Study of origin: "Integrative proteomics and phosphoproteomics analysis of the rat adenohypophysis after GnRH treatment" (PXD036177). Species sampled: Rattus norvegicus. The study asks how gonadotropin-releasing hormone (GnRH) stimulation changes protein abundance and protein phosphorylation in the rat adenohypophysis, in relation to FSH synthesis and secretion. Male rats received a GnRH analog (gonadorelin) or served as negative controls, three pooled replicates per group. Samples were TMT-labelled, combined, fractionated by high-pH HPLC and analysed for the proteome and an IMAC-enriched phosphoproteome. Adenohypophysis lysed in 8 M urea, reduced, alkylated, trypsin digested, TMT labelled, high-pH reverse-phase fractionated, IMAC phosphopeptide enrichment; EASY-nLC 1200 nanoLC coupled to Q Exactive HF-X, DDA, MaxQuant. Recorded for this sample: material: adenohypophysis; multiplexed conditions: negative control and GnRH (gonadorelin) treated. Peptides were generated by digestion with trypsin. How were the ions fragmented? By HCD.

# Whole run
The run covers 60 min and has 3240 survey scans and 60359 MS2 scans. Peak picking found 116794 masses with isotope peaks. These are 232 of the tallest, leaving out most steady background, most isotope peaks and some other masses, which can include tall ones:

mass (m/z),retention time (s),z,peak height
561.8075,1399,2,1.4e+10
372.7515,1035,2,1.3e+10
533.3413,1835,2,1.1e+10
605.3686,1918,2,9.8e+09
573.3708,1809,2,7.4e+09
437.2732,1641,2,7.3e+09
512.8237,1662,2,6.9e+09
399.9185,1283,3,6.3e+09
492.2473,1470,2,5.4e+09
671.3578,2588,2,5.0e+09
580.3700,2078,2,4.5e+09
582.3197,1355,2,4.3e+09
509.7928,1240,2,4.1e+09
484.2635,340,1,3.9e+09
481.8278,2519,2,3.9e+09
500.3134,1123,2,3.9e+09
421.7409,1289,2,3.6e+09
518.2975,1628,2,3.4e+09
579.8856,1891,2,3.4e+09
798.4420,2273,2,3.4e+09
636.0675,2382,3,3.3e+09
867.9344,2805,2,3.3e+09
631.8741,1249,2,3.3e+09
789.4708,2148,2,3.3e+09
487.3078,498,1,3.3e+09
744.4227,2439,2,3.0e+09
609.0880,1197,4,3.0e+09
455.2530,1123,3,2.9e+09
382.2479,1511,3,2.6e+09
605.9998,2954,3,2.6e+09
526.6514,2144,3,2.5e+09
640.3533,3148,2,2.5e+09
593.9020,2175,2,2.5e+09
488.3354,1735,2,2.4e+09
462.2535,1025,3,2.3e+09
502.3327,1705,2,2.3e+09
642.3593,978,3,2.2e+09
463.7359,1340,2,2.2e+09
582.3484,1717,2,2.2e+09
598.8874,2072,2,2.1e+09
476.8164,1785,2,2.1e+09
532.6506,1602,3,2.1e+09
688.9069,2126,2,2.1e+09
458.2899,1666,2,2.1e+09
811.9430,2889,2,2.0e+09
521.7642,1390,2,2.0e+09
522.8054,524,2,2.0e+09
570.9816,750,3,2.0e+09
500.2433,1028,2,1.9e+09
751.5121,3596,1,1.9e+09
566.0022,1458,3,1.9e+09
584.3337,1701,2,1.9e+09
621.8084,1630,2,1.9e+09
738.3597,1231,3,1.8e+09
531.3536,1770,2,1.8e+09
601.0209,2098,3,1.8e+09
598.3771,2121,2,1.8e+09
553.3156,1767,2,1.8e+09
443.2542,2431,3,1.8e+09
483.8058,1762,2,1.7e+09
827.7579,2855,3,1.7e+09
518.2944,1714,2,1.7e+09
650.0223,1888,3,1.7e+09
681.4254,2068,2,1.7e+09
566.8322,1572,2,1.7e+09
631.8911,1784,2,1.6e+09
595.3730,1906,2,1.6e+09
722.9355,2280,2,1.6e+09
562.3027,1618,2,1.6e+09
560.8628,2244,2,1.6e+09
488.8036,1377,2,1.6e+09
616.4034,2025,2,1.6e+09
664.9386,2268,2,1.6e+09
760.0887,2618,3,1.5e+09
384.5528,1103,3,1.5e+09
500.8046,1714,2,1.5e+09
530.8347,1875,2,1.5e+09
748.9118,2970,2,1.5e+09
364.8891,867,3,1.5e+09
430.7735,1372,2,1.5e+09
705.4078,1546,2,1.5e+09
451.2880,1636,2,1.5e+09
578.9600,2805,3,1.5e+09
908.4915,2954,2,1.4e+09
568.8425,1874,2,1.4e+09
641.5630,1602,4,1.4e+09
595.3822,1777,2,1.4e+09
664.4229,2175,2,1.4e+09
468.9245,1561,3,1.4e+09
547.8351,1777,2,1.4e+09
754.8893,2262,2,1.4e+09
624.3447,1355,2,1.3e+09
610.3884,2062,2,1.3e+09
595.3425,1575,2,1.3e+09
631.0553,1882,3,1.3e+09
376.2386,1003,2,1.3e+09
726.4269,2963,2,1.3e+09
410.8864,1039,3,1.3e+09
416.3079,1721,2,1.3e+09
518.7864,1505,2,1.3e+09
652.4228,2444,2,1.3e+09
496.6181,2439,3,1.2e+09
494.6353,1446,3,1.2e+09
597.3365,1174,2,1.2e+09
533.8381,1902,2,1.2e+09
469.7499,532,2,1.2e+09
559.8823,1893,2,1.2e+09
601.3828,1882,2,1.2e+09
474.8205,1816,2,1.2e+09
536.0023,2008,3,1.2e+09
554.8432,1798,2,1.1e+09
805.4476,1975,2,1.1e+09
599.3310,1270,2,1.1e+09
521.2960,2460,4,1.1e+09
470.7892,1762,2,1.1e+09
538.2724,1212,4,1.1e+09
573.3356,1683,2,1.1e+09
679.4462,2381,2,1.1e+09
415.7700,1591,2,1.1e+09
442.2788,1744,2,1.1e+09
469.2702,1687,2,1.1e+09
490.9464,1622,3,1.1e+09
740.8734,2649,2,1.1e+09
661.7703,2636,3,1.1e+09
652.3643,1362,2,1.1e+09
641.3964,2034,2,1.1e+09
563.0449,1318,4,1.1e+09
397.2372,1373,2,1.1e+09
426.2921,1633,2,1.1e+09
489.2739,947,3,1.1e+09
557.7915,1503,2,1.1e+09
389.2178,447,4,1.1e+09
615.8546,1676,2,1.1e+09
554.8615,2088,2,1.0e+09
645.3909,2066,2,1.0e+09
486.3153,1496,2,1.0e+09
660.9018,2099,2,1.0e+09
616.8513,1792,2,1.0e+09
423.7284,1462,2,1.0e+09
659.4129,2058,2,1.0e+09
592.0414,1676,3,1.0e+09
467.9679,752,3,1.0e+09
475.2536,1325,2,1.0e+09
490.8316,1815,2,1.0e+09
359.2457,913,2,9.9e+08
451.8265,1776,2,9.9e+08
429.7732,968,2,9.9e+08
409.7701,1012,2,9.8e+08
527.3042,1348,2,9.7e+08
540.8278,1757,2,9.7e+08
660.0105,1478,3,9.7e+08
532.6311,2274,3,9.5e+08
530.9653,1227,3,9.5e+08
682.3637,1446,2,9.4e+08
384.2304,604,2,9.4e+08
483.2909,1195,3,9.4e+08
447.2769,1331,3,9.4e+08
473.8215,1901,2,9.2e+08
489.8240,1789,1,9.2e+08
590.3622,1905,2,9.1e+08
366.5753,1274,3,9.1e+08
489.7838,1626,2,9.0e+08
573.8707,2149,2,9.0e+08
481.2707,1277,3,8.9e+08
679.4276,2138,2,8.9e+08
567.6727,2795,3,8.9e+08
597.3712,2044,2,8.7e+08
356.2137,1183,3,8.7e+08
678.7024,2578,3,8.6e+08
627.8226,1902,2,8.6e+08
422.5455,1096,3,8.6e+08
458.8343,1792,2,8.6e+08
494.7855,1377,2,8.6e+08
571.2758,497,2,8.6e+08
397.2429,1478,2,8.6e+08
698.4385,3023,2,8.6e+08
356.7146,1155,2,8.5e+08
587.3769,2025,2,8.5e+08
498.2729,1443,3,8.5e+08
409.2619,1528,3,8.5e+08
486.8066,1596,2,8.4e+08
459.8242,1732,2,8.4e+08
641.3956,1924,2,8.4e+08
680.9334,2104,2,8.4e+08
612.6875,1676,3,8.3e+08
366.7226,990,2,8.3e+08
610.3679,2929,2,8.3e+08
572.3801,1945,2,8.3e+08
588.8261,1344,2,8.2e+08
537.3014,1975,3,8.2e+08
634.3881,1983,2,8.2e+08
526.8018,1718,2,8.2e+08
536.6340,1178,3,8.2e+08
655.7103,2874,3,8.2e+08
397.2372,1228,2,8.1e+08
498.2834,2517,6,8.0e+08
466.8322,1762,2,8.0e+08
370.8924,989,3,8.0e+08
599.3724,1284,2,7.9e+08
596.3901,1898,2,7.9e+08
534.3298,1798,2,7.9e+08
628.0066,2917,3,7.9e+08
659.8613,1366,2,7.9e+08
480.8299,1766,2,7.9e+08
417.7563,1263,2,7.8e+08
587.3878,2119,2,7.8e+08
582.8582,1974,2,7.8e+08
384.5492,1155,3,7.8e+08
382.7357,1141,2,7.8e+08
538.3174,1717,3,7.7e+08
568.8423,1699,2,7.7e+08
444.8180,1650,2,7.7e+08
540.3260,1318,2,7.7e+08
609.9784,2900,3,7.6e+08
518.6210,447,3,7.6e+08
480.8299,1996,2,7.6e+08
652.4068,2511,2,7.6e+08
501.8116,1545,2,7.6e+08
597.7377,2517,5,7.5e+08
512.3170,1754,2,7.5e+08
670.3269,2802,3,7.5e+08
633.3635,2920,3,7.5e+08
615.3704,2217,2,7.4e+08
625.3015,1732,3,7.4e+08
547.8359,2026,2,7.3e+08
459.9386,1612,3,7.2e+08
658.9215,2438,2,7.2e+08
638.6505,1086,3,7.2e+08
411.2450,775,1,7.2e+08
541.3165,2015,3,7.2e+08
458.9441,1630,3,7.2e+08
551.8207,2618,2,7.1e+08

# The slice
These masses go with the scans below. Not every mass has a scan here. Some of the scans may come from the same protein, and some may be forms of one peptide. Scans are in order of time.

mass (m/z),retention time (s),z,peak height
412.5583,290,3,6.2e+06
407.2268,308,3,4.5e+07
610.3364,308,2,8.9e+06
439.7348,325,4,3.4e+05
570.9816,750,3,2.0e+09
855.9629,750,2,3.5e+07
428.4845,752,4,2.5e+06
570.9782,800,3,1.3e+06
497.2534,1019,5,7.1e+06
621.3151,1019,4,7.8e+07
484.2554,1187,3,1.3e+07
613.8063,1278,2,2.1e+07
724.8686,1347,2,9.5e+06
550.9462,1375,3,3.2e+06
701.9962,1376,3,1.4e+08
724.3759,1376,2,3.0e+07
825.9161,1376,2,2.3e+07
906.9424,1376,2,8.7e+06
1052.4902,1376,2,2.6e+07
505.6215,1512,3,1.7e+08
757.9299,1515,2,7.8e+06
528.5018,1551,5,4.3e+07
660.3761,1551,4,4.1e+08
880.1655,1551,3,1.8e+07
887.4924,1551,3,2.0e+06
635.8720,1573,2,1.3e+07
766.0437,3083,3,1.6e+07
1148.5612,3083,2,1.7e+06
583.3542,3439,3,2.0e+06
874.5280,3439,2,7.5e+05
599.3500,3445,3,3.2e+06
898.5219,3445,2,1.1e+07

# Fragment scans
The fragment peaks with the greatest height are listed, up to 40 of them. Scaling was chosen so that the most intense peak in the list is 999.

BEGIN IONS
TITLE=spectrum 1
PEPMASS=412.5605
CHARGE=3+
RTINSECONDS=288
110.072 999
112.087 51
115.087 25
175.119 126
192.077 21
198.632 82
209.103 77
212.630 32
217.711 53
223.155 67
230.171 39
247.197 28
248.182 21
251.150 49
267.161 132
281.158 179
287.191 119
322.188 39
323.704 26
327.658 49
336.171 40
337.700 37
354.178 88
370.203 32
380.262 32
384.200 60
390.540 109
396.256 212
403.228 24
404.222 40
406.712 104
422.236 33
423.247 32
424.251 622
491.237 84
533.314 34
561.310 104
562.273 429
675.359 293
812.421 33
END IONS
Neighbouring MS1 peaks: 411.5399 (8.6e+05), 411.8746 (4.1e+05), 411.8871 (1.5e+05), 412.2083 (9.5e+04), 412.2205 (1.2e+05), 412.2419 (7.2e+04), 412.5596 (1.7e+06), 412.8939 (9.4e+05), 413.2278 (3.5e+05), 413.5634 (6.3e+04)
Candidate sequences:
1) [TMT6plex]-GHHLAH[Oxidation]YR, probability 35%
2) something else, probability 65%
Peaks accounted for:
m/z 110.072: imm H
m/z 112.087: imm R-17
m/z 175.119: y1
m/z 212.630: b2(2+)
m/z 223.155: internal HL-28
m/z 230.171: whole tag
m/z 251.150: internal HL
m/z 281.158: b3(2+)
m/z 287.191: b1
m/z 322.188: internal HLA
m/z 337.700: b4(2+)
m/z 396.256: a2
m/z 406.712: y6(2+)
m/z 424.251: b2
m/z 491.237: y3
m/z 533.314: a3
m/z 561.310: b3
m/z 562.273: y4
m/z 675.359: y5
m/z 812.421: y6

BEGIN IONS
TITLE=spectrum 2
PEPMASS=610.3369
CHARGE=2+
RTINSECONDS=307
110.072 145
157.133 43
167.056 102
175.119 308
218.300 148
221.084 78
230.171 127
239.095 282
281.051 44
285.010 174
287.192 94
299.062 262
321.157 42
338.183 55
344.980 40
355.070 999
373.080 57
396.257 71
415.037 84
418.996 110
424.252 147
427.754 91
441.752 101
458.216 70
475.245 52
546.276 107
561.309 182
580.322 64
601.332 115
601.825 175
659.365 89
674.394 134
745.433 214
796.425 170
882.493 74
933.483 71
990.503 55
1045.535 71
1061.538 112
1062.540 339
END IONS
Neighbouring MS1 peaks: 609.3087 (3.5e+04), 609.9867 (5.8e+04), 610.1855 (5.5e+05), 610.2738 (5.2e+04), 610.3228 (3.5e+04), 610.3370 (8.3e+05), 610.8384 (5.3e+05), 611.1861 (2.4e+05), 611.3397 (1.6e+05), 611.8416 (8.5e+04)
Candidate sequences:
1) [TMT6plex]-GHHLAHYR, probability 99%
Peaks accounted for:
m/z 110.072: imm H
m/z 175.119: y1
m/z 230.171: whole tag
m/z 287.192: b1
m/z 321.157: y2-17
m/z 338.183: y2
m/z 396.257: a2
m/z 424.252: b2
m/z 441.752: b6(2+)
m/z 458.216: y3-17
m/z 475.245: y3
m/z 546.276: y4
m/z 561.309: b3
m/z 601.332: precursor-18(2+)
m/z 601.825: precursor-17(2+)
m/z 659.365: y5
m/z 674.394: b4
m/z 745.433: b5
m/z 796.425: y6
m/z 882.493: b6
m/z 933.483: y7

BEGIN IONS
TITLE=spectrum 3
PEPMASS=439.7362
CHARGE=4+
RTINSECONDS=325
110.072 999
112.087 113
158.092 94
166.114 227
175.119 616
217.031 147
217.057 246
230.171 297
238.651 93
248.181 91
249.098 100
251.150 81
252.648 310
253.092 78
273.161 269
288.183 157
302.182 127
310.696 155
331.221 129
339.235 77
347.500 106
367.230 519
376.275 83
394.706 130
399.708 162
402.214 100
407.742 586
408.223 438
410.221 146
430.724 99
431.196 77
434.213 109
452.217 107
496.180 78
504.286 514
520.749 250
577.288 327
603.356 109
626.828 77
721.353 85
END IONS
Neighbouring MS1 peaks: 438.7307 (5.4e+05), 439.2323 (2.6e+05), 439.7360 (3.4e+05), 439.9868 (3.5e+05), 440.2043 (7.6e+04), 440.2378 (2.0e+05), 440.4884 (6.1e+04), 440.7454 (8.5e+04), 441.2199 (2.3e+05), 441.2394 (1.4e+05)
Candidate sequences:
1) [TMT6plex]-HHVLHDQDVDRR, probability 99%
Peaks accounted for:
m/z 110.072: imm H
m/z 112.087: imm R-17
m/z 158.092: y1-17
m/z 166.114: y2(2+)
m/z 175.119: y1
m/z 230.171: whole tag
m/z 251.150: internal LH
m/z 252.648: b2(2+)
m/z 253.092: internal HD
m/z 273.161: y4(2+)
m/z 302.182: b3(2+)
m/z 331.221: y2
m/z 339.235: a1
m/z 347.500: y8(3+)
m/z 367.230: b1
m/z 394.706: y6(2+)
m/z 452.217: y7(2+)
m/z 496.180: internal HDQD
m/z 504.286: b2
m/z 520.749: y8(2+)
m/z 577.288: y9(2+)
m/z 603.356: b3
m/z 626.828: y10(2+)

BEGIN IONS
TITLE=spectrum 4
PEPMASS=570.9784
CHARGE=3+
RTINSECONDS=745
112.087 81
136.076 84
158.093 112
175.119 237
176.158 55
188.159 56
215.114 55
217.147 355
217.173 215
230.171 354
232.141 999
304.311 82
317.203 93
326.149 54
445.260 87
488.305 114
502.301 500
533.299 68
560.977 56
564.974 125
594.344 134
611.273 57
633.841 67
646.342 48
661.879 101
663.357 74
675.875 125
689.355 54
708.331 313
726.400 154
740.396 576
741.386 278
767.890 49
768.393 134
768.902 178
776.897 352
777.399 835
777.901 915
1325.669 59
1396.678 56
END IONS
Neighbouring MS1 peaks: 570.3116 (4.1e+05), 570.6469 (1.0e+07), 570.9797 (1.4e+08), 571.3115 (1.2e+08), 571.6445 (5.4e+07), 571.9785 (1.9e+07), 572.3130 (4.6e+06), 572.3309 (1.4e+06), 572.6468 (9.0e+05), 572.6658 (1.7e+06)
Candidate sequences:
1) [TMT6plex]-SQSNK[TMT6plex]PSYEGR, probability 99%
Peaks accounted for:
m/z 112.087: imm R-17
m/z 136.076: imm Y
m/z 158.093: y1-17
m/z 175.119: y1
m/z 215.114: y2-17
m/z 230.171: whole tag
m/z 232.141: y2
m/z 317.203: b1
m/z 445.260: b2
m/z 502.301: b5(2+)
m/z 533.299: y7(2+)
m/z 564.974: precursor-18(3+)
m/z 594.344: b7(2+)
m/z 611.273: y5
m/z 633.841: y9(2+)
m/z 646.342: b4
m/z 675.875: b8(2+)
m/z 689.355: y10-17(2+)
m/z 708.331: y6
m/z 740.396: b9(2+)
m/z 768.902: b10(2+)

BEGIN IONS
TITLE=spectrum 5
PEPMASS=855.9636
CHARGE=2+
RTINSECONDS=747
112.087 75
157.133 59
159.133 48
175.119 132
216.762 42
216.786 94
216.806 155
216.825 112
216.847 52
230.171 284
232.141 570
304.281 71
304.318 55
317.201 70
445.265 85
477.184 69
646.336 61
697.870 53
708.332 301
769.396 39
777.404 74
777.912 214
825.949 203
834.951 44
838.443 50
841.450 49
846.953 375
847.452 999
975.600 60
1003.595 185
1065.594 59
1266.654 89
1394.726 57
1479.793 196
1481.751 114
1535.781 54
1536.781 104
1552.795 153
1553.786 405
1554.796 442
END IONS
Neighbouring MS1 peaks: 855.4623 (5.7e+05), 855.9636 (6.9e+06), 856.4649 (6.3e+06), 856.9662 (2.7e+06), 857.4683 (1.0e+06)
The same neutral mass as scan 4, at another charge and at about the same time. Recurring here: that scan's b1, b2, b4, y1, y2 and y6.
Candidate sequences:
1) [TMT6plex]-SQSNK[TMT6plex]PSYEGR, probability 99%
Peaks accounted for:
m/z 112.087: imm R-17
m/z 175.119: y1
m/z 230.171: whole tag
m/z 232.141: y2
m/z 317.201: b1
m/z 445.265: b2
m/z 646.336: b4
m/z 697.870: y10(2+)
m/z 708.332: y6
m/z 846.953: precursor-18(2+)
m/z 847.452: precursor-17(2+)
m/z 975.600: a5
m/z 1003.595: b5
m/z 1065.594: y7
m/z 1266.654: y9
m/z 1394.726: y10
m/z 1479.793: b9
m/z 1536.781: b10

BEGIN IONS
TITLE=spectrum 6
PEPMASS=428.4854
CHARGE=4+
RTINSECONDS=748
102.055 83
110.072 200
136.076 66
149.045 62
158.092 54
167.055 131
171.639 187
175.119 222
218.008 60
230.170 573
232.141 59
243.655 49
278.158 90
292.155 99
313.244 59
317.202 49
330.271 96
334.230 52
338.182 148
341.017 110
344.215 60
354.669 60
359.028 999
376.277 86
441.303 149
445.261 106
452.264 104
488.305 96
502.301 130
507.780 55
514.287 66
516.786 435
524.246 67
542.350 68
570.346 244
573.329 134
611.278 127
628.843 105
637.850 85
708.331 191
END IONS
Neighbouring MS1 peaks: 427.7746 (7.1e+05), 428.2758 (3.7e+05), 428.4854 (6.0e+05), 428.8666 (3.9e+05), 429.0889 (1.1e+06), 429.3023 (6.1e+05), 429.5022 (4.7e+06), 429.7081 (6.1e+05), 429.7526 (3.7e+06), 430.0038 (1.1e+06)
Same neutral mass as scan 5, in a different charge state and at about the same time. Recurring here: scan 5's b1, b2, y1, y2 and y6.
Candidate sequences:
1) [TMT6plex]-SQSNK[TMT6plex]PSYEGR, probability 99%
Peaks accounted for:
m/z 102.055: imm E
m/z 136.076: imm Y
m/z 158.092: y1-17
m/z 175.119: y1
m/z 230.170: whole tag
m/z 232.141: y2
m/z 317.202: b1
m/z 354.669: y6(2+)
m/z 445.261: b2
m/z 502.301: b5(2+)
m/z 514.287: b3-18
m/z 524.246: y4
m/z 542.350: internal K[TMT6plex]PS
m/z 611.278: y5
m/z 708.331: y6

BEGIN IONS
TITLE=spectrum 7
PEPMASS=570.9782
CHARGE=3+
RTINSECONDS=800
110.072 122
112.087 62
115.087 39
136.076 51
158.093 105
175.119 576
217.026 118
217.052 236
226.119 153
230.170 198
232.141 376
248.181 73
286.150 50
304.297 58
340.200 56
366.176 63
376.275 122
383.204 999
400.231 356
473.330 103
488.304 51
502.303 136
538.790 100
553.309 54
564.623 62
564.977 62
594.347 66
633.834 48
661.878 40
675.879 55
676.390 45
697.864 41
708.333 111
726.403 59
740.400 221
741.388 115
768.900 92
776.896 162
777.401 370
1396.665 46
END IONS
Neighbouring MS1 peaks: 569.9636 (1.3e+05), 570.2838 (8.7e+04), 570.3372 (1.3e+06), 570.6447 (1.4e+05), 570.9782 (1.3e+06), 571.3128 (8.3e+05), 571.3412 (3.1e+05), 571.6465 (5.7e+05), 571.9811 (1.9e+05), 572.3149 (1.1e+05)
Same neutral mass as scan 5, at another charge. The peaks in common include that scan's y1, y2, y6 and y10(2+).
Candidate sequences:
1) [TMT6plex]-SQSNK[TMT6plex]PSYEGR, probability 99%
Peaks accounted for:
m/z 112.087: imm R-17
m/z 136.076: imm Y
m/z 158.093: y1-17
m/z 175.119: y1
m/z 230.170: whole tag
m/z 232.141: y2
m/z 502.303: b5(2+)
m/z 564.977: precursor-18(3+)
m/z 594.347: b7(2+)
m/z 633.834: y9(2+)
m/z 675.879: b8(2+)
m/z 697.864: y10(2+)
m/z 708.333: y6
m/z 740.400: b9(2+)
m/z 768.900: b10(2+)

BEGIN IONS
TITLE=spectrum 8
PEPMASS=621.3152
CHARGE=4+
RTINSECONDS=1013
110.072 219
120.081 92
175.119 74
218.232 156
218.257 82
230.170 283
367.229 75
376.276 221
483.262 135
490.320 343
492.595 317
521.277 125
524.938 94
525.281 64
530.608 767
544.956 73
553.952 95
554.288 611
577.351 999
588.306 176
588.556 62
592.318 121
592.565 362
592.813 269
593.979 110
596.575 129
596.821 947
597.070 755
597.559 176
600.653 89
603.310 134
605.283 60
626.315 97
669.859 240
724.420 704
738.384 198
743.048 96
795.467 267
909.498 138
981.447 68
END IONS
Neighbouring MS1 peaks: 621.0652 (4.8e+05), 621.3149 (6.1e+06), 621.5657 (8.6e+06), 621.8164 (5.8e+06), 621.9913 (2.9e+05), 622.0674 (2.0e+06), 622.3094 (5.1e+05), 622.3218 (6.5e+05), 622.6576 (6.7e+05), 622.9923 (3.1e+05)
Candidate sequences:
1) [TMT6plex]-HTEES[Phospho]GEK[TMT6plex]HNAFSNK[TMT6plex], probability 65%
2) [TMT6plex]-HT[Phospho]EESGEK[TMT6plex]HNAFSNK[TMT6plex], probability 25%
The fragments leave the site open.
Peaks accounted for under the best match:
m/z 110.072: imm H
m/z 120.081: imm F
m/z 230.170: whole tag
m/z 367.229: b1
m/z 376.276: y1
m/z 490.320: y2
m/z 577.351: y3
m/z 596.821: precursor-98(4+)
m/z 597.070: precursor-98(4+) M+1
m/z 669.859: b8-98(2+)
m/z 724.420: y4
m/z 738.384: b9-98(2+)
m/z 909.498: y6
m/z 981.447: b7-98

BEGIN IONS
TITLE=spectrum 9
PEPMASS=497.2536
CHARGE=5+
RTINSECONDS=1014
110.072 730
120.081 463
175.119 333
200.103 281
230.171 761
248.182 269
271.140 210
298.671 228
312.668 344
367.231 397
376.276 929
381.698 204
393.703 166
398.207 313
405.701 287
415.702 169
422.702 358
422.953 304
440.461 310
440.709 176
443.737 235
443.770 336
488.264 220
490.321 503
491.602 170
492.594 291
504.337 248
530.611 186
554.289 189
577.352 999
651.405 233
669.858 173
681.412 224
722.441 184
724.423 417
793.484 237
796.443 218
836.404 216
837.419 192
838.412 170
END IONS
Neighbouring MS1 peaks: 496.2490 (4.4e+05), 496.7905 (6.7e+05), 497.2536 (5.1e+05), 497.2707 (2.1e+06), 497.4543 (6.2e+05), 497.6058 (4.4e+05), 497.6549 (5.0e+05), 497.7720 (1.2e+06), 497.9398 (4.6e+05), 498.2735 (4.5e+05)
Candidate sequences:
1) [TMT6plex]-HTEES[Phospho]GEK[TMT6plex]HNAFSNK[TMT6plex], probability 70%
2) [TMT6plex]-HT[Phospho]EESGEK[TMT6plex]HNAFSNK[TMT6plex], probability 15%
3) something else, probability 15%
The fragments leave the site open.
Peaks accounted for under the best match:
m/z 110.072: imm H
m/z 120.081: imm F
m/z 230.171: whole tag
m/z 367.231: b1
m/z 376.276: y1
m/z 490.321: y2
m/z 577.352: y3
m/z 669.858: b8-98(2+)
m/z 724.423: y4

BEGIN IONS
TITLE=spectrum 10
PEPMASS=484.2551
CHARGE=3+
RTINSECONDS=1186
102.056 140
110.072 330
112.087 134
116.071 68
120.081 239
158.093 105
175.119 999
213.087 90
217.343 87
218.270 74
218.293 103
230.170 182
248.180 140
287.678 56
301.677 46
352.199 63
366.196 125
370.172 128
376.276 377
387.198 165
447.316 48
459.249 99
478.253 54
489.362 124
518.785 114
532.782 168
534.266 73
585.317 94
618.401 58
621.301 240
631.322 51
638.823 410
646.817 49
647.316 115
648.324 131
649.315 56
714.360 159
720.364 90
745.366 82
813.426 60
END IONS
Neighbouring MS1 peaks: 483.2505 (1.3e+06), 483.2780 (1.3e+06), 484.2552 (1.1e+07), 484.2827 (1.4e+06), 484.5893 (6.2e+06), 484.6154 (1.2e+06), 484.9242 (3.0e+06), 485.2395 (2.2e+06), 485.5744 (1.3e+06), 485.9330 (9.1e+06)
Candidate sequences:
1) [TMT6plex]-SREEVSFPDR, probability 99%
Peaks accounted for:
m/z 102.056: imm E
m/z 112.087: imm R-17
m/z 120.081: imm F
m/z 158.093: y1-17
m/z 175.119: y1
m/z 213.087: internal PD
m/z 230.170: whole tag
m/z 301.677: b3(2+)
m/z 366.196: b4(2+)
m/z 370.172: y3-17
m/z 387.198: y3
m/z 459.249: b6(2+)
m/z 478.253: precursor-18(3+)
m/z 532.782: b7(2+)
m/z 534.266: y4
m/z 585.317: b3-17
m/z 621.301: y5
m/z 638.823: b9(2+)
m/z 714.360: b4-17
m/z 720.364: y6
m/z 813.426: b5-17

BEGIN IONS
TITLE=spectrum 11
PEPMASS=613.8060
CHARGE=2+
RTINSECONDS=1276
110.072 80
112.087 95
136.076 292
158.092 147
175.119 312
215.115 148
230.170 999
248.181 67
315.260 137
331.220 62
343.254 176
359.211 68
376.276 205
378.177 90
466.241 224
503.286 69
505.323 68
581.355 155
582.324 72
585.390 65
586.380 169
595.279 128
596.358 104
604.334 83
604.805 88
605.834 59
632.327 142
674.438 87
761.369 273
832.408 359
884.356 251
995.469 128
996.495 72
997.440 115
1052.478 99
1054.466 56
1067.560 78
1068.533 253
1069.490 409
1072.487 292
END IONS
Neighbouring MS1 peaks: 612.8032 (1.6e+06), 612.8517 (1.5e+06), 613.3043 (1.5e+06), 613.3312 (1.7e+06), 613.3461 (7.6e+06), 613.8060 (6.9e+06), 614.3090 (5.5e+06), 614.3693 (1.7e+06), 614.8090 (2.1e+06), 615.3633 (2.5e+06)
Candidate sequences:
1) [TMT6plex]-IC[Carbamidomethyl]EEAYGR, probability 99%
Peaks accounted for:
m/z 112.087: imm R-17
m/z 136.076: imm Y
m/z 158.092: y1-17
m/z 175.119: y1
m/z 215.115: y2-17
m/z 230.170: whole tag
m/z 315.260: a1
m/z 343.254: b1
m/z 378.177: y3-17
m/z 466.241: y4
m/z 503.286: b2
m/z 595.279: y5
m/z 604.334: a3
m/z 604.805: precursor-18(2+)
m/z 632.327: b3
m/z 761.369: b4
m/z 832.408: b5
m/z 884.356: y7
m/z 995.469: b6

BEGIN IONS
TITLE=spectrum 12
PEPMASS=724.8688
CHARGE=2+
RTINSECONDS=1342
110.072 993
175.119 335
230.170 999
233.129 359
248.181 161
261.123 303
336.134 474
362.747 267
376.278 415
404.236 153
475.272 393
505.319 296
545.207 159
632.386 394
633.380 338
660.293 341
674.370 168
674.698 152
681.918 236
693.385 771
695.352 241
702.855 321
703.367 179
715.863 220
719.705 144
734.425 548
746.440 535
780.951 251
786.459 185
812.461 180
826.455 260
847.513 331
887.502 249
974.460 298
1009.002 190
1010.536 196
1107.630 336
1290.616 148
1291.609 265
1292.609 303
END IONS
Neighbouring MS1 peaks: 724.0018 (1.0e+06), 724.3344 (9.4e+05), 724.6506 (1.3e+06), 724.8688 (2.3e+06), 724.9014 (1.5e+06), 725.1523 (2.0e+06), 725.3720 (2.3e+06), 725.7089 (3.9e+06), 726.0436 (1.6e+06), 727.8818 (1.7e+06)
Candidate sequences: not identified

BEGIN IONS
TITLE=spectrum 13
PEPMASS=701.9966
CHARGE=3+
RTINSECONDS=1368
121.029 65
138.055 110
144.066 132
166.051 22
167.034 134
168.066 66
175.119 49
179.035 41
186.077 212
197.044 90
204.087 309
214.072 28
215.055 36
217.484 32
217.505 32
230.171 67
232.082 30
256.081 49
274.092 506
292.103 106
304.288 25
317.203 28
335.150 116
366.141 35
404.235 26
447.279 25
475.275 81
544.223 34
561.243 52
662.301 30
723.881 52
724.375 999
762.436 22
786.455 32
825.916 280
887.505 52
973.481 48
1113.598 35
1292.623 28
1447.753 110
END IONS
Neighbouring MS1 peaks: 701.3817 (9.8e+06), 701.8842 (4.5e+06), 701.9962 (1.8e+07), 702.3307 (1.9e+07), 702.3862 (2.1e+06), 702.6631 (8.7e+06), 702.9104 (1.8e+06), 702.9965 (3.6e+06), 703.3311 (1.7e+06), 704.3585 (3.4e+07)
Candidate sequences:
1) [TMT6plex]-SSAPTITPEC[Carbamidomethyl]R and O-linked sugar of composition HexNAc1Hex1NeuAc1 (+656.228 Da), position not fixed by the fragments, probability 90%
Peaks accounted for:
m/z 138.055: oxonium HexNAc fragment
m/z 144.066: oxonium HexNAc fragment
m/z 168.066: oxonium HexNAc-2H2O
m/z 175.119: y1
m/z 186.077: oxonium HexNAc-H2O
m/z 204.087: oxonium HexNAc
m/z 230.171: whole tag
m/z 274.092: oxonium NeuAc-H2O
m/z 292.103: oxonium NeuAc
m/z 317.203: b1
m/z 335.150: y2
m/z 366.141: oxonium HexHexNAc
m/z 404.235: b2
m/z 447.279: a3
m/z 475.275: b3
m/z 544.223: y4-17
m/z 561.243: y4
m/z 662.301: y5
m/z 724.375: Y0(2+)
m/z 786.455: b6
m/z 825.916: Y1(2+)
m/z 887.505: b7
m/z 973.481: y8
m/z 1113.598: b9
m/z 1447.753: Y0

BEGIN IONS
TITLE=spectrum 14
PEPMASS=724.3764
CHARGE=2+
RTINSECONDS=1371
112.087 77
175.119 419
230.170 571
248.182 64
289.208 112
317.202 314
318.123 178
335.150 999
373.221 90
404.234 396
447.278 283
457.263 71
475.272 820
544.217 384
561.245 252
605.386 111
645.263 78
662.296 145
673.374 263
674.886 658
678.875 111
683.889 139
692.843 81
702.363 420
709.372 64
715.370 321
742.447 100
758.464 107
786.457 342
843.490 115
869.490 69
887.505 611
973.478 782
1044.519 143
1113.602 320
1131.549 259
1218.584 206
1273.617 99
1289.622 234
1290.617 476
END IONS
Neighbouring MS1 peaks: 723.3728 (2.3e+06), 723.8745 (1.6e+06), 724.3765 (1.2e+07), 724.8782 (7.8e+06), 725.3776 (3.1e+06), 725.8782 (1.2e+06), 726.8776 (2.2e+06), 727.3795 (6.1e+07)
Candidate sequences:
1) [TMT6plex]-SSAPTITPEC[Carbamidomethyl]R, probability 99%
Peaks accounted for:
m/z 112.087: imm R-17
m/z 175.119: y1
m/z 230.170: whole tag
m/z 289.208: a1
m/z 317.202: b1
m/z 318.123: y2-17
m/z 335.150: y2
m/z 404.234: b2
m/z 447.278: a3
m/z 457.263: b3-18
m/z 475.272: b3
m/z 544.217: y4-17
m/z 561.245: y4
m/z 645.263: y5-17
m/z 662.296: y5
m/z 673.374: b5
m/z 715.370: precursor-18(2+)
m/z 758.464: a6
m/z 786.457: b6
m/z 869.490: b7-18
m/z 887.505: b7
m/z 973.478: y8
m/z 1044.519: y9
m/z 1113.602: b9
m/z 1131.549: y10

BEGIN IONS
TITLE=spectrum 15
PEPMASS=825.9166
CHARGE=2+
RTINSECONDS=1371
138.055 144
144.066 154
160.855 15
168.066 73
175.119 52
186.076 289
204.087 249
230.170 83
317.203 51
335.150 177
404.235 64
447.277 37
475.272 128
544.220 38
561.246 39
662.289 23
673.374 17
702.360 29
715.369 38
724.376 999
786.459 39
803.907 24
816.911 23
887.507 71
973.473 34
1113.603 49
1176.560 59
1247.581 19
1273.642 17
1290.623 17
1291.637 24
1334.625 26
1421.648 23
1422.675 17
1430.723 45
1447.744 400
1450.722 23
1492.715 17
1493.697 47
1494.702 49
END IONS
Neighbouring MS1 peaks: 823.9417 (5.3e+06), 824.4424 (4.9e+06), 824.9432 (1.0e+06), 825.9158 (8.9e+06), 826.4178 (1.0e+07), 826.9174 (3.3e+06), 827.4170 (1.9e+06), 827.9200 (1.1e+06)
Candidate sequences:
1) [TMT6plex]-SSAPTITPEC[Carbamidomethyl]R, carrying O-linked sugar of composition HexNAc1 (+203.079 Da) at an undetermined site, probability 90%
Peaks accounted for:
m/z 138.055: oxonium HexNAc fragment
m/z 144.066: oxonium HexNAc fragment
m/z 168.066: oxonium HexNAc-2H2O
m/z 175.119: y1
m/z 186.076: oxonium HexNAc-H2O
m/z 204.087: oxonium HexNAc
m/z 230.170: whole tag
m/z 317.203: b1
m/z 335.150: y2
m/z 404.235: b2
m/z 447.277: a3
m/z 475.272: b3
m/z 544.220: y4-17
m/z 561.246: y4
m/z 662.289: y5
m/z 673.374: b5
m/z 724.376: Y0(2+)
m/z 786.459: b6
m/z 887.507: b7
m/z 973.473: y8
m/z 1113.603: b9
m/z 1273.642: b10
m/z 1447.744: Y0

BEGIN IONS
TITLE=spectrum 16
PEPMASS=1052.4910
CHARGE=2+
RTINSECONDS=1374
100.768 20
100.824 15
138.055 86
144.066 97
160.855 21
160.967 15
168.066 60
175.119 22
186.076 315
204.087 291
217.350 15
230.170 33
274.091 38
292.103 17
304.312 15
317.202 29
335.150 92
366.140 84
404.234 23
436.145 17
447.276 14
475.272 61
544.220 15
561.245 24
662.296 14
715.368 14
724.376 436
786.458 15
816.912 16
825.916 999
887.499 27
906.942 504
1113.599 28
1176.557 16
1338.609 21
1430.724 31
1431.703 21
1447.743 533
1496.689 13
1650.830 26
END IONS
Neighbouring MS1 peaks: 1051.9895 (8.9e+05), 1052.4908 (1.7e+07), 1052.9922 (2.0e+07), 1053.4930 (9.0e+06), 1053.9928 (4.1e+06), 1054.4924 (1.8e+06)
Candidate sequences:
1) [TMT6plex]-SSAPTITPEC[Carbamidomethyl]R + O-linked sugar of composition HexNAc1Hex1NeuAc1 (+656.228 Da) (site open), probability 90%
Peaks accounted for:
m/z 138.055: oxonium HexNAc fragment
m/z 144.066: oxonium HexNAc fragment
m/z 168.066: oxonium HexNAc-2H2O
m/z 175.119: y1
m/z 186.076: oxonium HexNAc-H2O
m/z 204.087: oxonium HexNAc
m/z 230.170: whole tag
m/z 274.091: oxonium NeuAc-H2O
m/z 292.103: oxonium NeuAc
m/z 317.202: b1
m/z 335.150: y2
m/z 366.140: oxonium HexHexNAc
m/z 404.234: b2
m/z 447.276: a3
m/z 475.272: b3
m/z 544.220: y4-17
m/z 561.245: y4
m/z 662.296: y5
m/z 724.376: Y0(2+)
m/z 786.458: b6
m/z 825.916: Y1(2+)
m/z 887.499: b7
m/z 1113.599: b9
m/z 1447.743: Y0
m/z 1650.830: Y1

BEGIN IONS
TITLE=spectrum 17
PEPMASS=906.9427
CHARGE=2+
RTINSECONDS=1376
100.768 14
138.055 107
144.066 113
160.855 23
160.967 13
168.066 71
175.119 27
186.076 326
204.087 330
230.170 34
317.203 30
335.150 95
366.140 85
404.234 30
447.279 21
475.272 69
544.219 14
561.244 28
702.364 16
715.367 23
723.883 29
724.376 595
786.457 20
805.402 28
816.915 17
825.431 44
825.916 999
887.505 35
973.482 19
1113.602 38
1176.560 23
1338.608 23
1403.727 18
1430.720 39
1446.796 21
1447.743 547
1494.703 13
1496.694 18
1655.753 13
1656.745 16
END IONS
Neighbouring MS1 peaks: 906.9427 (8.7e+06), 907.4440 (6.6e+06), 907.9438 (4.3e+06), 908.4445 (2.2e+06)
Candidate sequences:
1) [TMT6plex]-SSAPTITPEC[Carbamidomethyl]R with O-linked sugar of composition HexNAc1Hex1 (+365.132 Da); the site is not settled, probability 90%
Peaks accounted for:
m/z 138.055: oxonium HexNAc fragment
m/z 144.066: oxonium HexNAc fragment
m/z 168.066: oxonium HexNAc-2H2O
m/z 175.119: y1
m/z 186.076: oxonium HexNAc-H2O
m/z 204.087: oxonium HexNAc
m/z 230.170: whole tag
m/z 317.203: b1
m/z 335.150: y2
m/z 366.140: oxonium HexHexNAc
m/z 404.234: b2
m/z 447.279: a3
m/z 475.272: b3
m/z 544.219: y4-17
m/z 561.244: y4
m/z 724.376: Y0(2+)
m/z 786.457: b6
m/z 825.916: Y1(2+)
m/z 887.505: b7
m/z 973.482: y8
m/z 1113.602: b9
m/z 1447.743: Y0

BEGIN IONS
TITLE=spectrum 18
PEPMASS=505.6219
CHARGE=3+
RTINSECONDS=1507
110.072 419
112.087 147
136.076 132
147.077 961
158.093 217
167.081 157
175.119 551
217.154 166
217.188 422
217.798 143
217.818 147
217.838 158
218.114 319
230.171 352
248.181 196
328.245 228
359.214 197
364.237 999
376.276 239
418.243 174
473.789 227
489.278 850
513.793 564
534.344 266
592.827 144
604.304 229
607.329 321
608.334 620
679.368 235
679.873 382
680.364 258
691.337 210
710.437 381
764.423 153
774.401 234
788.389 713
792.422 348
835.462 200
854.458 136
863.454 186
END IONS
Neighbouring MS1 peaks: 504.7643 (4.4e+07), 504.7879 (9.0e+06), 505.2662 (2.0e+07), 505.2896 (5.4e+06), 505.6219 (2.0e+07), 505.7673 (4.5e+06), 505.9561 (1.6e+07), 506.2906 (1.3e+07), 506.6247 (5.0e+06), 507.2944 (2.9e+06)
Candidate sequences:
1) [TMT6plex]-LLRDPSDASVGR, probability 99%
Peaks accounted for:
m/z 112.087: imm R-17
m/z 158.093: y1-17
m/z 175.119: y1
m/z 230.171: whole tag
m/z 364.237: b4(2+)
m/z 418.243: y4
m/z 489.278: y5
m/z 513.793: b7(2+)
m/z 592.827: b9(2+)
m/z 604.304: y6
m/z 691.337: y7
m/z 710.437: b4-17
m/z 788.389: y8

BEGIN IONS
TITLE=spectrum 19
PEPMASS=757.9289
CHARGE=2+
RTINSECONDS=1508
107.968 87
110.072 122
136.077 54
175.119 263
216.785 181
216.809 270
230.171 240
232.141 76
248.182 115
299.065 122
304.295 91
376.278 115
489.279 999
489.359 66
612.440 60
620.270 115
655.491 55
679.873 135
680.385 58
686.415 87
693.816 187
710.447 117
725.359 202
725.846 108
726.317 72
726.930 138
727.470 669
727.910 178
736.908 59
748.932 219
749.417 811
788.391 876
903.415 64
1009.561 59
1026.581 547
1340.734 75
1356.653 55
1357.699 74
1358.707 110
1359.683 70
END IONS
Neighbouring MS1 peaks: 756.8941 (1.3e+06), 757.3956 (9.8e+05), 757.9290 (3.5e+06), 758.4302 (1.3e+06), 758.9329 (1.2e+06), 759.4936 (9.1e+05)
Same neutral mass as scan 18, in a different charge state and at about the same time. Shared peaks include that scan's y1, y5 and y8.
Candidate sequences:
1) [TMT6plex]-LLRDPSDASVGR, probability 90%
Peaks accounted for:
m/z 175.119: y1
m/z 230.171: whole tag
m/z 232.141: y2
m/z 489.279: y5
m/z 612.440: b3
m/z 710.447: b4-17
m/z 727.470: b4
m/z 748.932: precursor-18(2+)
m/z 749.417: precursor-17(2+)
m/z 788.391: y8
m/z 903.415: y9
m/z 1009.561: b7-17
m/z 1026.581: b7
m/z 1340.734: b11

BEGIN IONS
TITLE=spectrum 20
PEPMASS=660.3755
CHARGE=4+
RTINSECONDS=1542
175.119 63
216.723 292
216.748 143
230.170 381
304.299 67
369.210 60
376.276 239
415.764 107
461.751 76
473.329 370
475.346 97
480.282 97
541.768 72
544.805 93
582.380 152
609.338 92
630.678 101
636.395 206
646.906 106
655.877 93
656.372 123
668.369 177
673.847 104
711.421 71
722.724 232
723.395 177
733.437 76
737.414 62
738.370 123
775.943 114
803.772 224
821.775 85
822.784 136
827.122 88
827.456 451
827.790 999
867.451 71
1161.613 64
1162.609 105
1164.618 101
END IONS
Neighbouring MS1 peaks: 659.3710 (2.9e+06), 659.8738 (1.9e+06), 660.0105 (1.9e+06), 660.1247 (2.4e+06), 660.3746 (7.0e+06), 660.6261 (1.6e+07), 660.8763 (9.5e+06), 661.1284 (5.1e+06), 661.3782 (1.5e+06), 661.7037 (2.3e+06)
Candidate sequences:
1) [TMT6plex]-GGK[TMT6plex]EEEEEEGK[TMT6plex]IYPK[TMT6plex], probability 99%
Peaks accounted for:
m/z 230.170: whole tag
m/z 376.276: y1
m/z 415.764: b4(2+)
m/z 473.329: y2
m/z 480.282: b5(2+)
m/z 544.805: b6(2+)
m/z 582.380: y6(2+)
m/z 630.678: b11(3+)
m/z 636.395: y3
m/z 646.906: y7(2+)
m/z 655.877: precursor-18(4+)
m/z 668.369: b12(3+)
m/z 673.847: b8(2+)
m/z 711.421: y8(2+)
m/z 722.724: b13(3+)
m/z 738.370: b9(2+)
m/z 775.943: y9(2+)

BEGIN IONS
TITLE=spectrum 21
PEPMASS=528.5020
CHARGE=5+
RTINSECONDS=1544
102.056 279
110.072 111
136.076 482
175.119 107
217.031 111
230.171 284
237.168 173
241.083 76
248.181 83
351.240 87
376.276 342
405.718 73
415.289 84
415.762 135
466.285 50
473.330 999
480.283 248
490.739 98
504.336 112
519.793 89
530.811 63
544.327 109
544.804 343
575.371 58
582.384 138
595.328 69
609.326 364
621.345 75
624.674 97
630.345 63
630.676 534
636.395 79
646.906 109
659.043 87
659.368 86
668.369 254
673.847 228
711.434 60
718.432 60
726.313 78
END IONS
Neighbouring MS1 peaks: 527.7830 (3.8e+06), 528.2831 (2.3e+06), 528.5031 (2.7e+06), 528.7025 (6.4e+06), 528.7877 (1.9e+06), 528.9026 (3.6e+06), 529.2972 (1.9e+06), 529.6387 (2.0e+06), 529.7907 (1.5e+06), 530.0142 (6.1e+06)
The same neutral mass as scan 20, in a different charge state and at about the same time. Recurring here: scan 20's b8(2+), b11(3+), b12(3+), y1, y2, y3, y6(2+) and y7(2+).
Candidate sequences:
1) [TMT6plex]-GGK[TMT6plex]EEEEEEGK[TMT6plex]IYPK[TMT6plex], probability 99%
Peaks accounted for:
m/z 102.056: imm E
m/z 136.076: imm Y
m/z 230.171: whole tag
m/z 237.168: y2(2+)
m/z 351.240: b3(2+)
m/z 376.276: y1
m/z 415.289: internal GK[TMT6plex]
m/z 415.762: b4(2+)
m/z 473.330: y2
m/z 480.283: b5(2+)
m/z 544.327: internal GK[TMT6plex]E
m/z 544.804: b6(2+)
m/z 582.384: y6(2+)
m/z 609.326: b7(2+)
m/z 630.676: b11(3+)
m/z 636.395: y3
m/z 646.906: y7(2+)
m/z 668.369: b12(3+)
m/z 673.847: b8(2+)

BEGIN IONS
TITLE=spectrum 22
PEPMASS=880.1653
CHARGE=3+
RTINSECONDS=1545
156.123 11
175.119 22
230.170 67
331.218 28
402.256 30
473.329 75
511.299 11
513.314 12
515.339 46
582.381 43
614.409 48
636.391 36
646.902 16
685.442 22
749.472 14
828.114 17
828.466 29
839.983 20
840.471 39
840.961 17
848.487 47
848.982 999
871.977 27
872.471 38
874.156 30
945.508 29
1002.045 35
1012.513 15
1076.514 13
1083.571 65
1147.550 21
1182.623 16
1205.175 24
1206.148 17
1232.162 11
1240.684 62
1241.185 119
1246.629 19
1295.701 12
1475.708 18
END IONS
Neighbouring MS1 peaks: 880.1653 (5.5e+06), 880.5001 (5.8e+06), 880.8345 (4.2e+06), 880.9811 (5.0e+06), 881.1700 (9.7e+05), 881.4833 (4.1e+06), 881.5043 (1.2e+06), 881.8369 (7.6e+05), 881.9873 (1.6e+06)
The same neutral mass as scan 21, at another charge and at about the same time. Shared peaks include scan 21's y2, y3, y6(2+) and y7(2+).
Candidate sequences:
1) [TMT6plex]-GGK[TMT6plex]EEEEEEGK[TMT6plex]IYPK[TMT6plex], probability 90%
Peaks accounted for:
m/z 230.170: whole tag
m/z 473.329: y2
m/z 582.381: y6(2+)
m/z 636.391: y3
m/z 646.902: y7(2+)
m/z 749.472: y4
m/z 840.471: y10(2+)
m/z 874.156: precursor-18(3+)
m/z 945.508: b11(2+)
m/z 1002.045: b12(2+)
m/z 1083.571: b13(2+)
m/z 1475.708: b9

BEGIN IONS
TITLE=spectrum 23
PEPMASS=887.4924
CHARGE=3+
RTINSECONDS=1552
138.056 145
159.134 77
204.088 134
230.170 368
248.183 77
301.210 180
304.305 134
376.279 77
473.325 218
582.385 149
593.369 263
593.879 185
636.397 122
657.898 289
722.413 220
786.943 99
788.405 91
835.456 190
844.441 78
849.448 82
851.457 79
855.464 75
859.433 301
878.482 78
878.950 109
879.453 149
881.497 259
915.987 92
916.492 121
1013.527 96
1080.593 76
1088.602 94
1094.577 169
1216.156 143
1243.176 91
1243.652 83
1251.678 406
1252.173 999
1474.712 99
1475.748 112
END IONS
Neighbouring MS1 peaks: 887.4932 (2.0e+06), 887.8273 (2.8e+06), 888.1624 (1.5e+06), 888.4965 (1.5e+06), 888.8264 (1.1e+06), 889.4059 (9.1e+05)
Compared with scan 22, this peptide measures about 21.98 Da heavier. The peaks in common include that scan's y2, y3 and y6(2+). Moved by the same mass, divided by the ion's charge: scan 22's b13(2+) to 1094.577, y7(2+) to 657.898, y10(2+) to 851.457.
Candidate sequences:
1) [TMT6plex]-GGK[TMT6plex]EEEEEEGK[TMT6plex]IYPK[TMT6plex] + a sodium ion in place of a proton (+21.982 Da) (site open), probability 90%
Peaks accounted for:
m/z 230.170: whole tag
m/z 376.279: y1
m/z 473.325: y2
m/z 582.385: y6(2+)
m/z 636.397: y3
m/z 657.898: y7(2+)
m/z 722.413: y8(2+)
m/z 786.943: y9(2+)
m/z 851.457: y10(2+)
m/z 881.497: precursor-18(3+)
m/z 915.987: y11(2+)
m/z 916.492: y11(2+) M+1
m/z 1088.602: b6
m/z 1094.577: b13(2+)

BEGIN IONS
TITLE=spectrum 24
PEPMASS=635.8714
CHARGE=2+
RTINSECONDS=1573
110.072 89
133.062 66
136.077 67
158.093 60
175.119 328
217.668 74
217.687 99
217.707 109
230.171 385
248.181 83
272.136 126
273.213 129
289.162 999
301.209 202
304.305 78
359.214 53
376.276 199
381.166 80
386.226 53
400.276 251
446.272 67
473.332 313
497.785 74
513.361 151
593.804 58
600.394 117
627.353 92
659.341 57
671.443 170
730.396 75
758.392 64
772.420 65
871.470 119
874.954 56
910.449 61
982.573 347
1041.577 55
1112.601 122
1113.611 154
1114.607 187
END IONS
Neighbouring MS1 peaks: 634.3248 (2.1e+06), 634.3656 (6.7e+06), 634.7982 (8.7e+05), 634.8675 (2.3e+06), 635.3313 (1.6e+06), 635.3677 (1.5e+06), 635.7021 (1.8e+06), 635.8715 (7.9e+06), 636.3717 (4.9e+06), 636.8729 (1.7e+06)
Candidate sequences:
1) [TMT6plex]-AVISAPVDNR, probability 99%
Peaks accounted for:
m/z 158.093: y1-17
m/z 175.119: y1
m/z 230.171: whole tag
m/z 272.136: y2-17
m/z 273.213: a1
m/z 289.162: y2
m/z 301.209: b1
m/z 400.276: b2
m/z 513.361: b3
m/z 600.394: b4
m/z 627.353: precursor-17(2+)
m/z 758.392: y7
m/z 871.470: y8
m/z 982.573: b8

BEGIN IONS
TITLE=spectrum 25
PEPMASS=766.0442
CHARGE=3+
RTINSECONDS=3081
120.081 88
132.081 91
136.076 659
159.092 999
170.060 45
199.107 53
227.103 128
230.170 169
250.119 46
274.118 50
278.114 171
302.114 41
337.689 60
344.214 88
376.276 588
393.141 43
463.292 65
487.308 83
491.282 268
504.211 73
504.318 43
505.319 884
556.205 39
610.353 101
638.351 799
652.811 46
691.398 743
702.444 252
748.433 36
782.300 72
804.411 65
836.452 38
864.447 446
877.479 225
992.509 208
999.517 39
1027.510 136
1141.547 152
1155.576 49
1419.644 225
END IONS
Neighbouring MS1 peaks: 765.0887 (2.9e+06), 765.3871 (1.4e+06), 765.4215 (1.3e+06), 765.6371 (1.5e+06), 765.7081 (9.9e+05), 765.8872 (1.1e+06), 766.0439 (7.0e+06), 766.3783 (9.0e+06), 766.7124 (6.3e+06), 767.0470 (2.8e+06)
Candidate sequences:
1) [TMT6plex]-NFFPEYNYDWWEK[TMT6plex], probability 99%
Peaks accounted for:
m/z 120.081: imm F
m/z 136.076: imm Y
m/z 159.092: imm W
m/z 199.107: internal PE-28
m/z 227.103: internal PE
m/z 230.170: whole tag
m/z 250.119: internal YN-28
m/z 274.118: internal DW-28
m/z 278.114: internal YN
m/z 302.114: internal DW
m/z 337.689: y3-17(2+)
m/z 344.214: b1
m/z 376.276: y1
m/z 393.141: internal NYD
m/z 487.308: y2-18
m/z 491.282: b2
m/z 504.211: internal PEYN
m/z 505.319: y2
m/z 556.205: internal YNYD
m/z 610.353: a3
m/z 638.351: b3
m/z 691.398: y3
m/z 782.300: internal PEYNYD
m/z 836.452: a5
m/z 864.447: b5
m/z 877.479: y4
m/z 992.509: y5
m/z 999.517: a6
m/z 1027.510: b6
m/z 1141.547: b7
m/z 1155.576: y6
m/z 1419.644: b9

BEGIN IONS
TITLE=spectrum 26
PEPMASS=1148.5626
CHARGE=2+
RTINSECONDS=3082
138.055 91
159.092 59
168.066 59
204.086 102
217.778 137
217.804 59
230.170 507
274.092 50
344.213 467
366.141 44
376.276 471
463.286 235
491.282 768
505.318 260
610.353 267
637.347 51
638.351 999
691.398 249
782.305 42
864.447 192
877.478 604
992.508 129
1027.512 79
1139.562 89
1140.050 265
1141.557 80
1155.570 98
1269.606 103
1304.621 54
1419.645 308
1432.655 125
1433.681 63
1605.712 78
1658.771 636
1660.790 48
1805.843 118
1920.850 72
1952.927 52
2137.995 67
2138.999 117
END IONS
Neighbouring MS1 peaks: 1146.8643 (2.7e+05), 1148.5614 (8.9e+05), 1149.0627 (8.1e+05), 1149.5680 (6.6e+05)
The same neutral mass as scan 25, in a different charge state and at about the same time. Recurring here: scan 25's b7, b9, y1, y2, y3, y4, y5 and y6.
Candidate sequences:
1) [TMT6plex]-NFFPEYNYDWWEK[TMT6plex], probability 99%
Peaks accounted for:
m/z 159.092: imm W
m/z 230.170: whole tag
m/z 344.213: b1
m/z 376.276: y1
m/z 463.286: a2
m/z 491.282: b2
m/z 505.318: y2
m/z 610.353: a3
m/z 638.351: b3
m/z 691.398: y3
m/z 782.305: internal PEYNYD
m/z 864.447: b5
m/z 877.478: y4
m/z 992.508: y5
m/z 1027.512: b6
m/z 1139.562: precursor-18(2+)
m/z 1140.050: precursor-17(2+)
m/z 1141.557: b7
m/z 1155.570: y6
m/z 1269.606: y7
m/z 1304.621: b8
m/z 1419.645: b9
m/z 1605.712: b10
m/z 1658.771: y10
m/z 1805.843: y11
m/z 1920.850: b12
m/z 1952.927: y12

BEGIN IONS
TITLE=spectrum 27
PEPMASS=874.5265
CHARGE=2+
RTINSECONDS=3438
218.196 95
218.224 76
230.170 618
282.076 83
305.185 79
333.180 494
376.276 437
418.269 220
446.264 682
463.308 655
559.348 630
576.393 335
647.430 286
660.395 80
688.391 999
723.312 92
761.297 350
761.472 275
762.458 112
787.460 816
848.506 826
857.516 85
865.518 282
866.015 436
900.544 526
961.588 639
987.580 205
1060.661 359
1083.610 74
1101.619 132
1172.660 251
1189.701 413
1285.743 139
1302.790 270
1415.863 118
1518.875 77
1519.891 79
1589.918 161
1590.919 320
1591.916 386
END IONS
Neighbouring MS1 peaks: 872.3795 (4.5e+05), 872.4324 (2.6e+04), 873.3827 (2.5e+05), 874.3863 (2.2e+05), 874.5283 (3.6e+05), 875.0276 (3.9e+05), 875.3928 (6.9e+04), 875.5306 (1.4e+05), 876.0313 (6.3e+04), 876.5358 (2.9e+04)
Candidate sequences:
1) [TMT6plex]-CIIEVLSNALSK[TMT6plex], probability 99%
Peaks accounted for:
m/z 230.170: whole tag
m/z 305.185: a1
m/z 333.180: b1
m/z 376.276: y1
m/z 418.269: a2
m/z 446.264: b2
m/z 463.308: y2
m/z 559.348: b3
m/z 576.393: y3
m/z 647.430: y4
m/z 660.395: a4
m/z 688.391: b4
m/z 761.472: y5
m/z 787.460: b5
m/z 848.506: y6
m/z 865.518: precursor-18(2+)
m/z 866.015: precursor-17(2+)
m/z 900.544: b6
m/z 961.588: y7
m/z 987.580: b7
m/z 1060.661: y8
m/z 1083.610: b8-18
m/z 1101.619: b8
m/z 1172.660: b9
m/z 1189.701: y9
m/z 1285.743: b10
m/z 1302.790: y10
m/z 1415.863: y11

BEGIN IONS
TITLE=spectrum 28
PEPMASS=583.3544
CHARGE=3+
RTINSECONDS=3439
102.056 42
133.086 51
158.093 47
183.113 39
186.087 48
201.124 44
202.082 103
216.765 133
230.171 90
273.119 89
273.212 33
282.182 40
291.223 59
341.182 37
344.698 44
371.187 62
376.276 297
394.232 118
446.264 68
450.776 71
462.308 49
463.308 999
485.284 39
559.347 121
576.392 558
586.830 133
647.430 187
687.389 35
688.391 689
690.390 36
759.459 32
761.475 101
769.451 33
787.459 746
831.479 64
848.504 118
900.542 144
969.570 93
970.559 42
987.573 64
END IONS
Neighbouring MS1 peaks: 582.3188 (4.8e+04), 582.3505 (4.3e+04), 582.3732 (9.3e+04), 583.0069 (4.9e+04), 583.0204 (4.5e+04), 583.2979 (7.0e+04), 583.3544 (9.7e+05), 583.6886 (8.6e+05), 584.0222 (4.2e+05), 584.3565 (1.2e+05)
Same neutral mass as scan 27, at another charge and at about the same time. Recurring here: scan 27's b6, b7, y1, y2, y3, y4, y5 and y6.
Candidate sequences:
1) [TMT6plex]-CIIEVLSNALSK[TMT6plex], probability 99%
Peaks accounted for:
m/z 102.056: imm E
m/z 158.093: internal NA-28
m/z 183.113: internal LS-18
m/z 186.087: internal NA
m/z 201.124: internal LS
m/z 202.082: internal SN
m/z 230.171: whole tag
m/z 273.119: internal SNA
m/z 376.276: y1
m/z 446.264: b2
m/z 463.308: y2
m/z 559.347: b3
m/z 576.392: y3
m/z 647.430: y4
m/z 688.391: b4
m/z 759.459: a5
m/z 761.475: y5
m/z 769.451: b5-18
m/z 787.459: b5
m/z 831.479: y6-17
m/z 848.504: y6
m/z 900.542: b6
m/z 969.570: b7-18
m/z 987.573: b7

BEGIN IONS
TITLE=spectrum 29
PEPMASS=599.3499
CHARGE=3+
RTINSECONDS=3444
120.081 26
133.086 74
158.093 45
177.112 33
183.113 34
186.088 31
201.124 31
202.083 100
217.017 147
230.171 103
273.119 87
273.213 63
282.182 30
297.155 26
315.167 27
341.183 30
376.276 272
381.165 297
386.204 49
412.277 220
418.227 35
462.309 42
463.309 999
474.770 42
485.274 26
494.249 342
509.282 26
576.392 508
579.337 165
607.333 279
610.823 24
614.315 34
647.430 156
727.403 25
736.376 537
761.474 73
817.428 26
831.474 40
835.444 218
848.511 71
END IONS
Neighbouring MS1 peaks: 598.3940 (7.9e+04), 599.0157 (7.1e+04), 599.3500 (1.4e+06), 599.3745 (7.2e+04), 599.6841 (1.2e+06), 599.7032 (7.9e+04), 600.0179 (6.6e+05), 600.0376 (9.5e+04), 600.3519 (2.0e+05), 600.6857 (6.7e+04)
Against scan 28, this peptide measures about 47.99 Da heavier. Recurring here: scan 28's y1, y2, y3, y4, y5 and y6. Shifted by that mass: scan 28's b2 to 494.249, b3 to 607.333, b4 to 736.376, b5 to 835.444.
Candidate sequences:
1) [TMT6plex]-C[Trioxidation]IIEVLSNALSK[TMT6plex], probability 90%
Peaks accounted for:
m/z 158.093: internal NA-28
m/z 183.113: internal LS-18
m/z 186.088: internal NA
m/z 201.124: internal LS
m/z 202.083: internal SN
m/z 230.171: whole tag
m/z 273.119: internal SNA
m/z 297.155: internal LSN-18
m/z 315.167: internal LSN
m/z 376.276: y1
m/z 381.165: b1
m/z 386.204: internal LSNA
m/z 463.309: y2
m/z 494.249: b2
m/z 576.392: y3
m/z 579.337: a3
m/z 607.333: b3
m/z 647.430: y4
m/z 736.376: b4
m/z 761.474: y5
m/z 817.428: b5-18
m/z 831.474: y6-17
m/z 835.444: b5
m/z 848.511: y6

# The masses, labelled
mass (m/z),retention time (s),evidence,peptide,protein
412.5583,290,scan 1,[TMT6plex]-GHHLAH[Oxidation]YR (only a guess),"Chgb, if the peptide is right"
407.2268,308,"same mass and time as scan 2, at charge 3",[TMT6plex]-GHHLAHYR,Chgb
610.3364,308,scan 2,[TMT6plex]-GHHLAHYR,Chgb
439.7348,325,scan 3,[TMT6plex]-HHVLHDQDVDRR,Ogdhl
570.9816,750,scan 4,[TMT6plex]-SQSNK[TMT6plex]PSYEGR,Chgb
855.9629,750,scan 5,[TMT6plex]-SQSNK[TMT6plex]PSYEGR,Chgb
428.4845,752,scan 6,[TMT6plex]-SQSNK[TMT6plex]PSYEGR,Chgb
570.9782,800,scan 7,[TMT6plex]-SQSNK[TMT6plex]PSYEGR,Chgb
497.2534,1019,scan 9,[TMT6plex]-HTEES[Phospho]GEK[TMT6plex]HNAFSNK[TMT6plex] (uncertain),"Chgb, if the peptide is right"
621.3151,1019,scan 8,[TMT6plex]-HTEES[Phospho]GEK[TMT6plex]HNAFSNK[TMT6plex] (site uncertain),Chgb
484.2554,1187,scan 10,[TMT6plex]-SREEVSFPDR,Chgb
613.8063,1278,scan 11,[TMT6plex]-IC[Carbamidomethyl]EEAYGR,Ogdhl
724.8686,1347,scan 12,unknown,-
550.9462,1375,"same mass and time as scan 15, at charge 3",[TMT6plex]-SSAPTITPEC[Carbamidomethyl]R with O-linked sugar of composition HexNAc1 (+203.079 Da) (unlocalised),Chgb
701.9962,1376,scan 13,[TMT6plex]-SSAPTITPEC[Carbamidomethyl]R + O-linked sugar of composition HexNAc1Hex1NeuAc1 (+656.228 Da) (site open),Chgb
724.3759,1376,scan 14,[TMT6plex]-SSAPTITPEC[Carbamidomethyl]R,Chgb
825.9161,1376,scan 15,[TMT6plex]-SSAPTITPEC[Carbamidomethyl]R with O-linked sugar of composition HexNAc1 (+203.079 Da); the site is not settled,Chgb
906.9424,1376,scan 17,"[TMT6plex]-SSAPTITPEC[Carbamidomethyl]R and O-linked sugar of composition HexNAc1Hex1 (+365.132 Da), position not fixed by the fragments",Chgb
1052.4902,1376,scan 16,"[TMT6plex]-SSAPTITPEC[Carbamidomethyl]R and O-linked sugar of composition HexNAc1Hex1NeuAc1 (+656.228 Da), position not fixed by the fragments",Chgb
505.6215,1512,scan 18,[TMT6plex]-LLRDPSDASVGR,Chgb
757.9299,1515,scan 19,[TMT6plex]-LLRDPSDASVGR,Chgb
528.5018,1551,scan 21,[TMT6plex]-GGK[TMT6plex]EEEEEEGK[TMT6plex]IYPK[TMT6plex],Chgb
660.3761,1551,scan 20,[TMT6plex]-GGK[TMT6plex]EEEEEEGK[TMT6plex]IYPK[TMT6plex],Chgb
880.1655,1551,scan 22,[TMT6plex]-GGK[TMT6plex]EEEEEEGK[TMT6plex]IYPK[TMT6plex],Chgb
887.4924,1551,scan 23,[TMT6plex]-GGK[TMT6plex]EEEEEEGK[TMT6plex]IYPK[TMT6plex] + a sodium ion in place of a proton (+21.982 Da) (site open),Chgb
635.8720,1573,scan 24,[TMT6plex]-AVISAPVDNR,Chgb
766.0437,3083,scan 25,[TMT6plex]-NFFPEYNYDWWEK[TMT6plex],Chgb
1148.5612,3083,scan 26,[TMT6plex]-NFFPEYNYDWWEK[TMT6plex],Chgb
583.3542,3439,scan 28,[TMT6plex]-CIIEVLSNALSK[TMT6plex],Chgb
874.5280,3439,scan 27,[TMT6plex]-CIIEVLSNALSK[TMT6plex],Chgb
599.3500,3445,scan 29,[TMT6plex]-C[Trioxidation]IIEVLSNALSK[TMT6plex],Chgb
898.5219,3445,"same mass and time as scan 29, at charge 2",[TMT6plex]-C[Trioxidation]IIEVLSNALSK[TMT6plex],Chgb

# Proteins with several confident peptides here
- Scans 2, 4, 5, 6, 7, 8, 10, 13, 14, 15, 16, 17, 18, 19, 20, 21, 22, 23, 24, 25, 26, 27, 28 and 29: 10 peptides of Secretogranin-1 (Chgb, O35314). These scans cover residues 17-26, 36-58, 85-96, 159-173, 186-200, 285-295, 324-331, 490-499 and 558-570 of its 675 residues. Scans 1 and 9 may belong here too.
- Scans 3 and 11: 2 peptides of 2-oxoglutarate dehydrogenase-like, mitochondrial (Ogdhl, D3ZQD3). These scans cover residues 552-559 and 674-685 of its 1010 residues.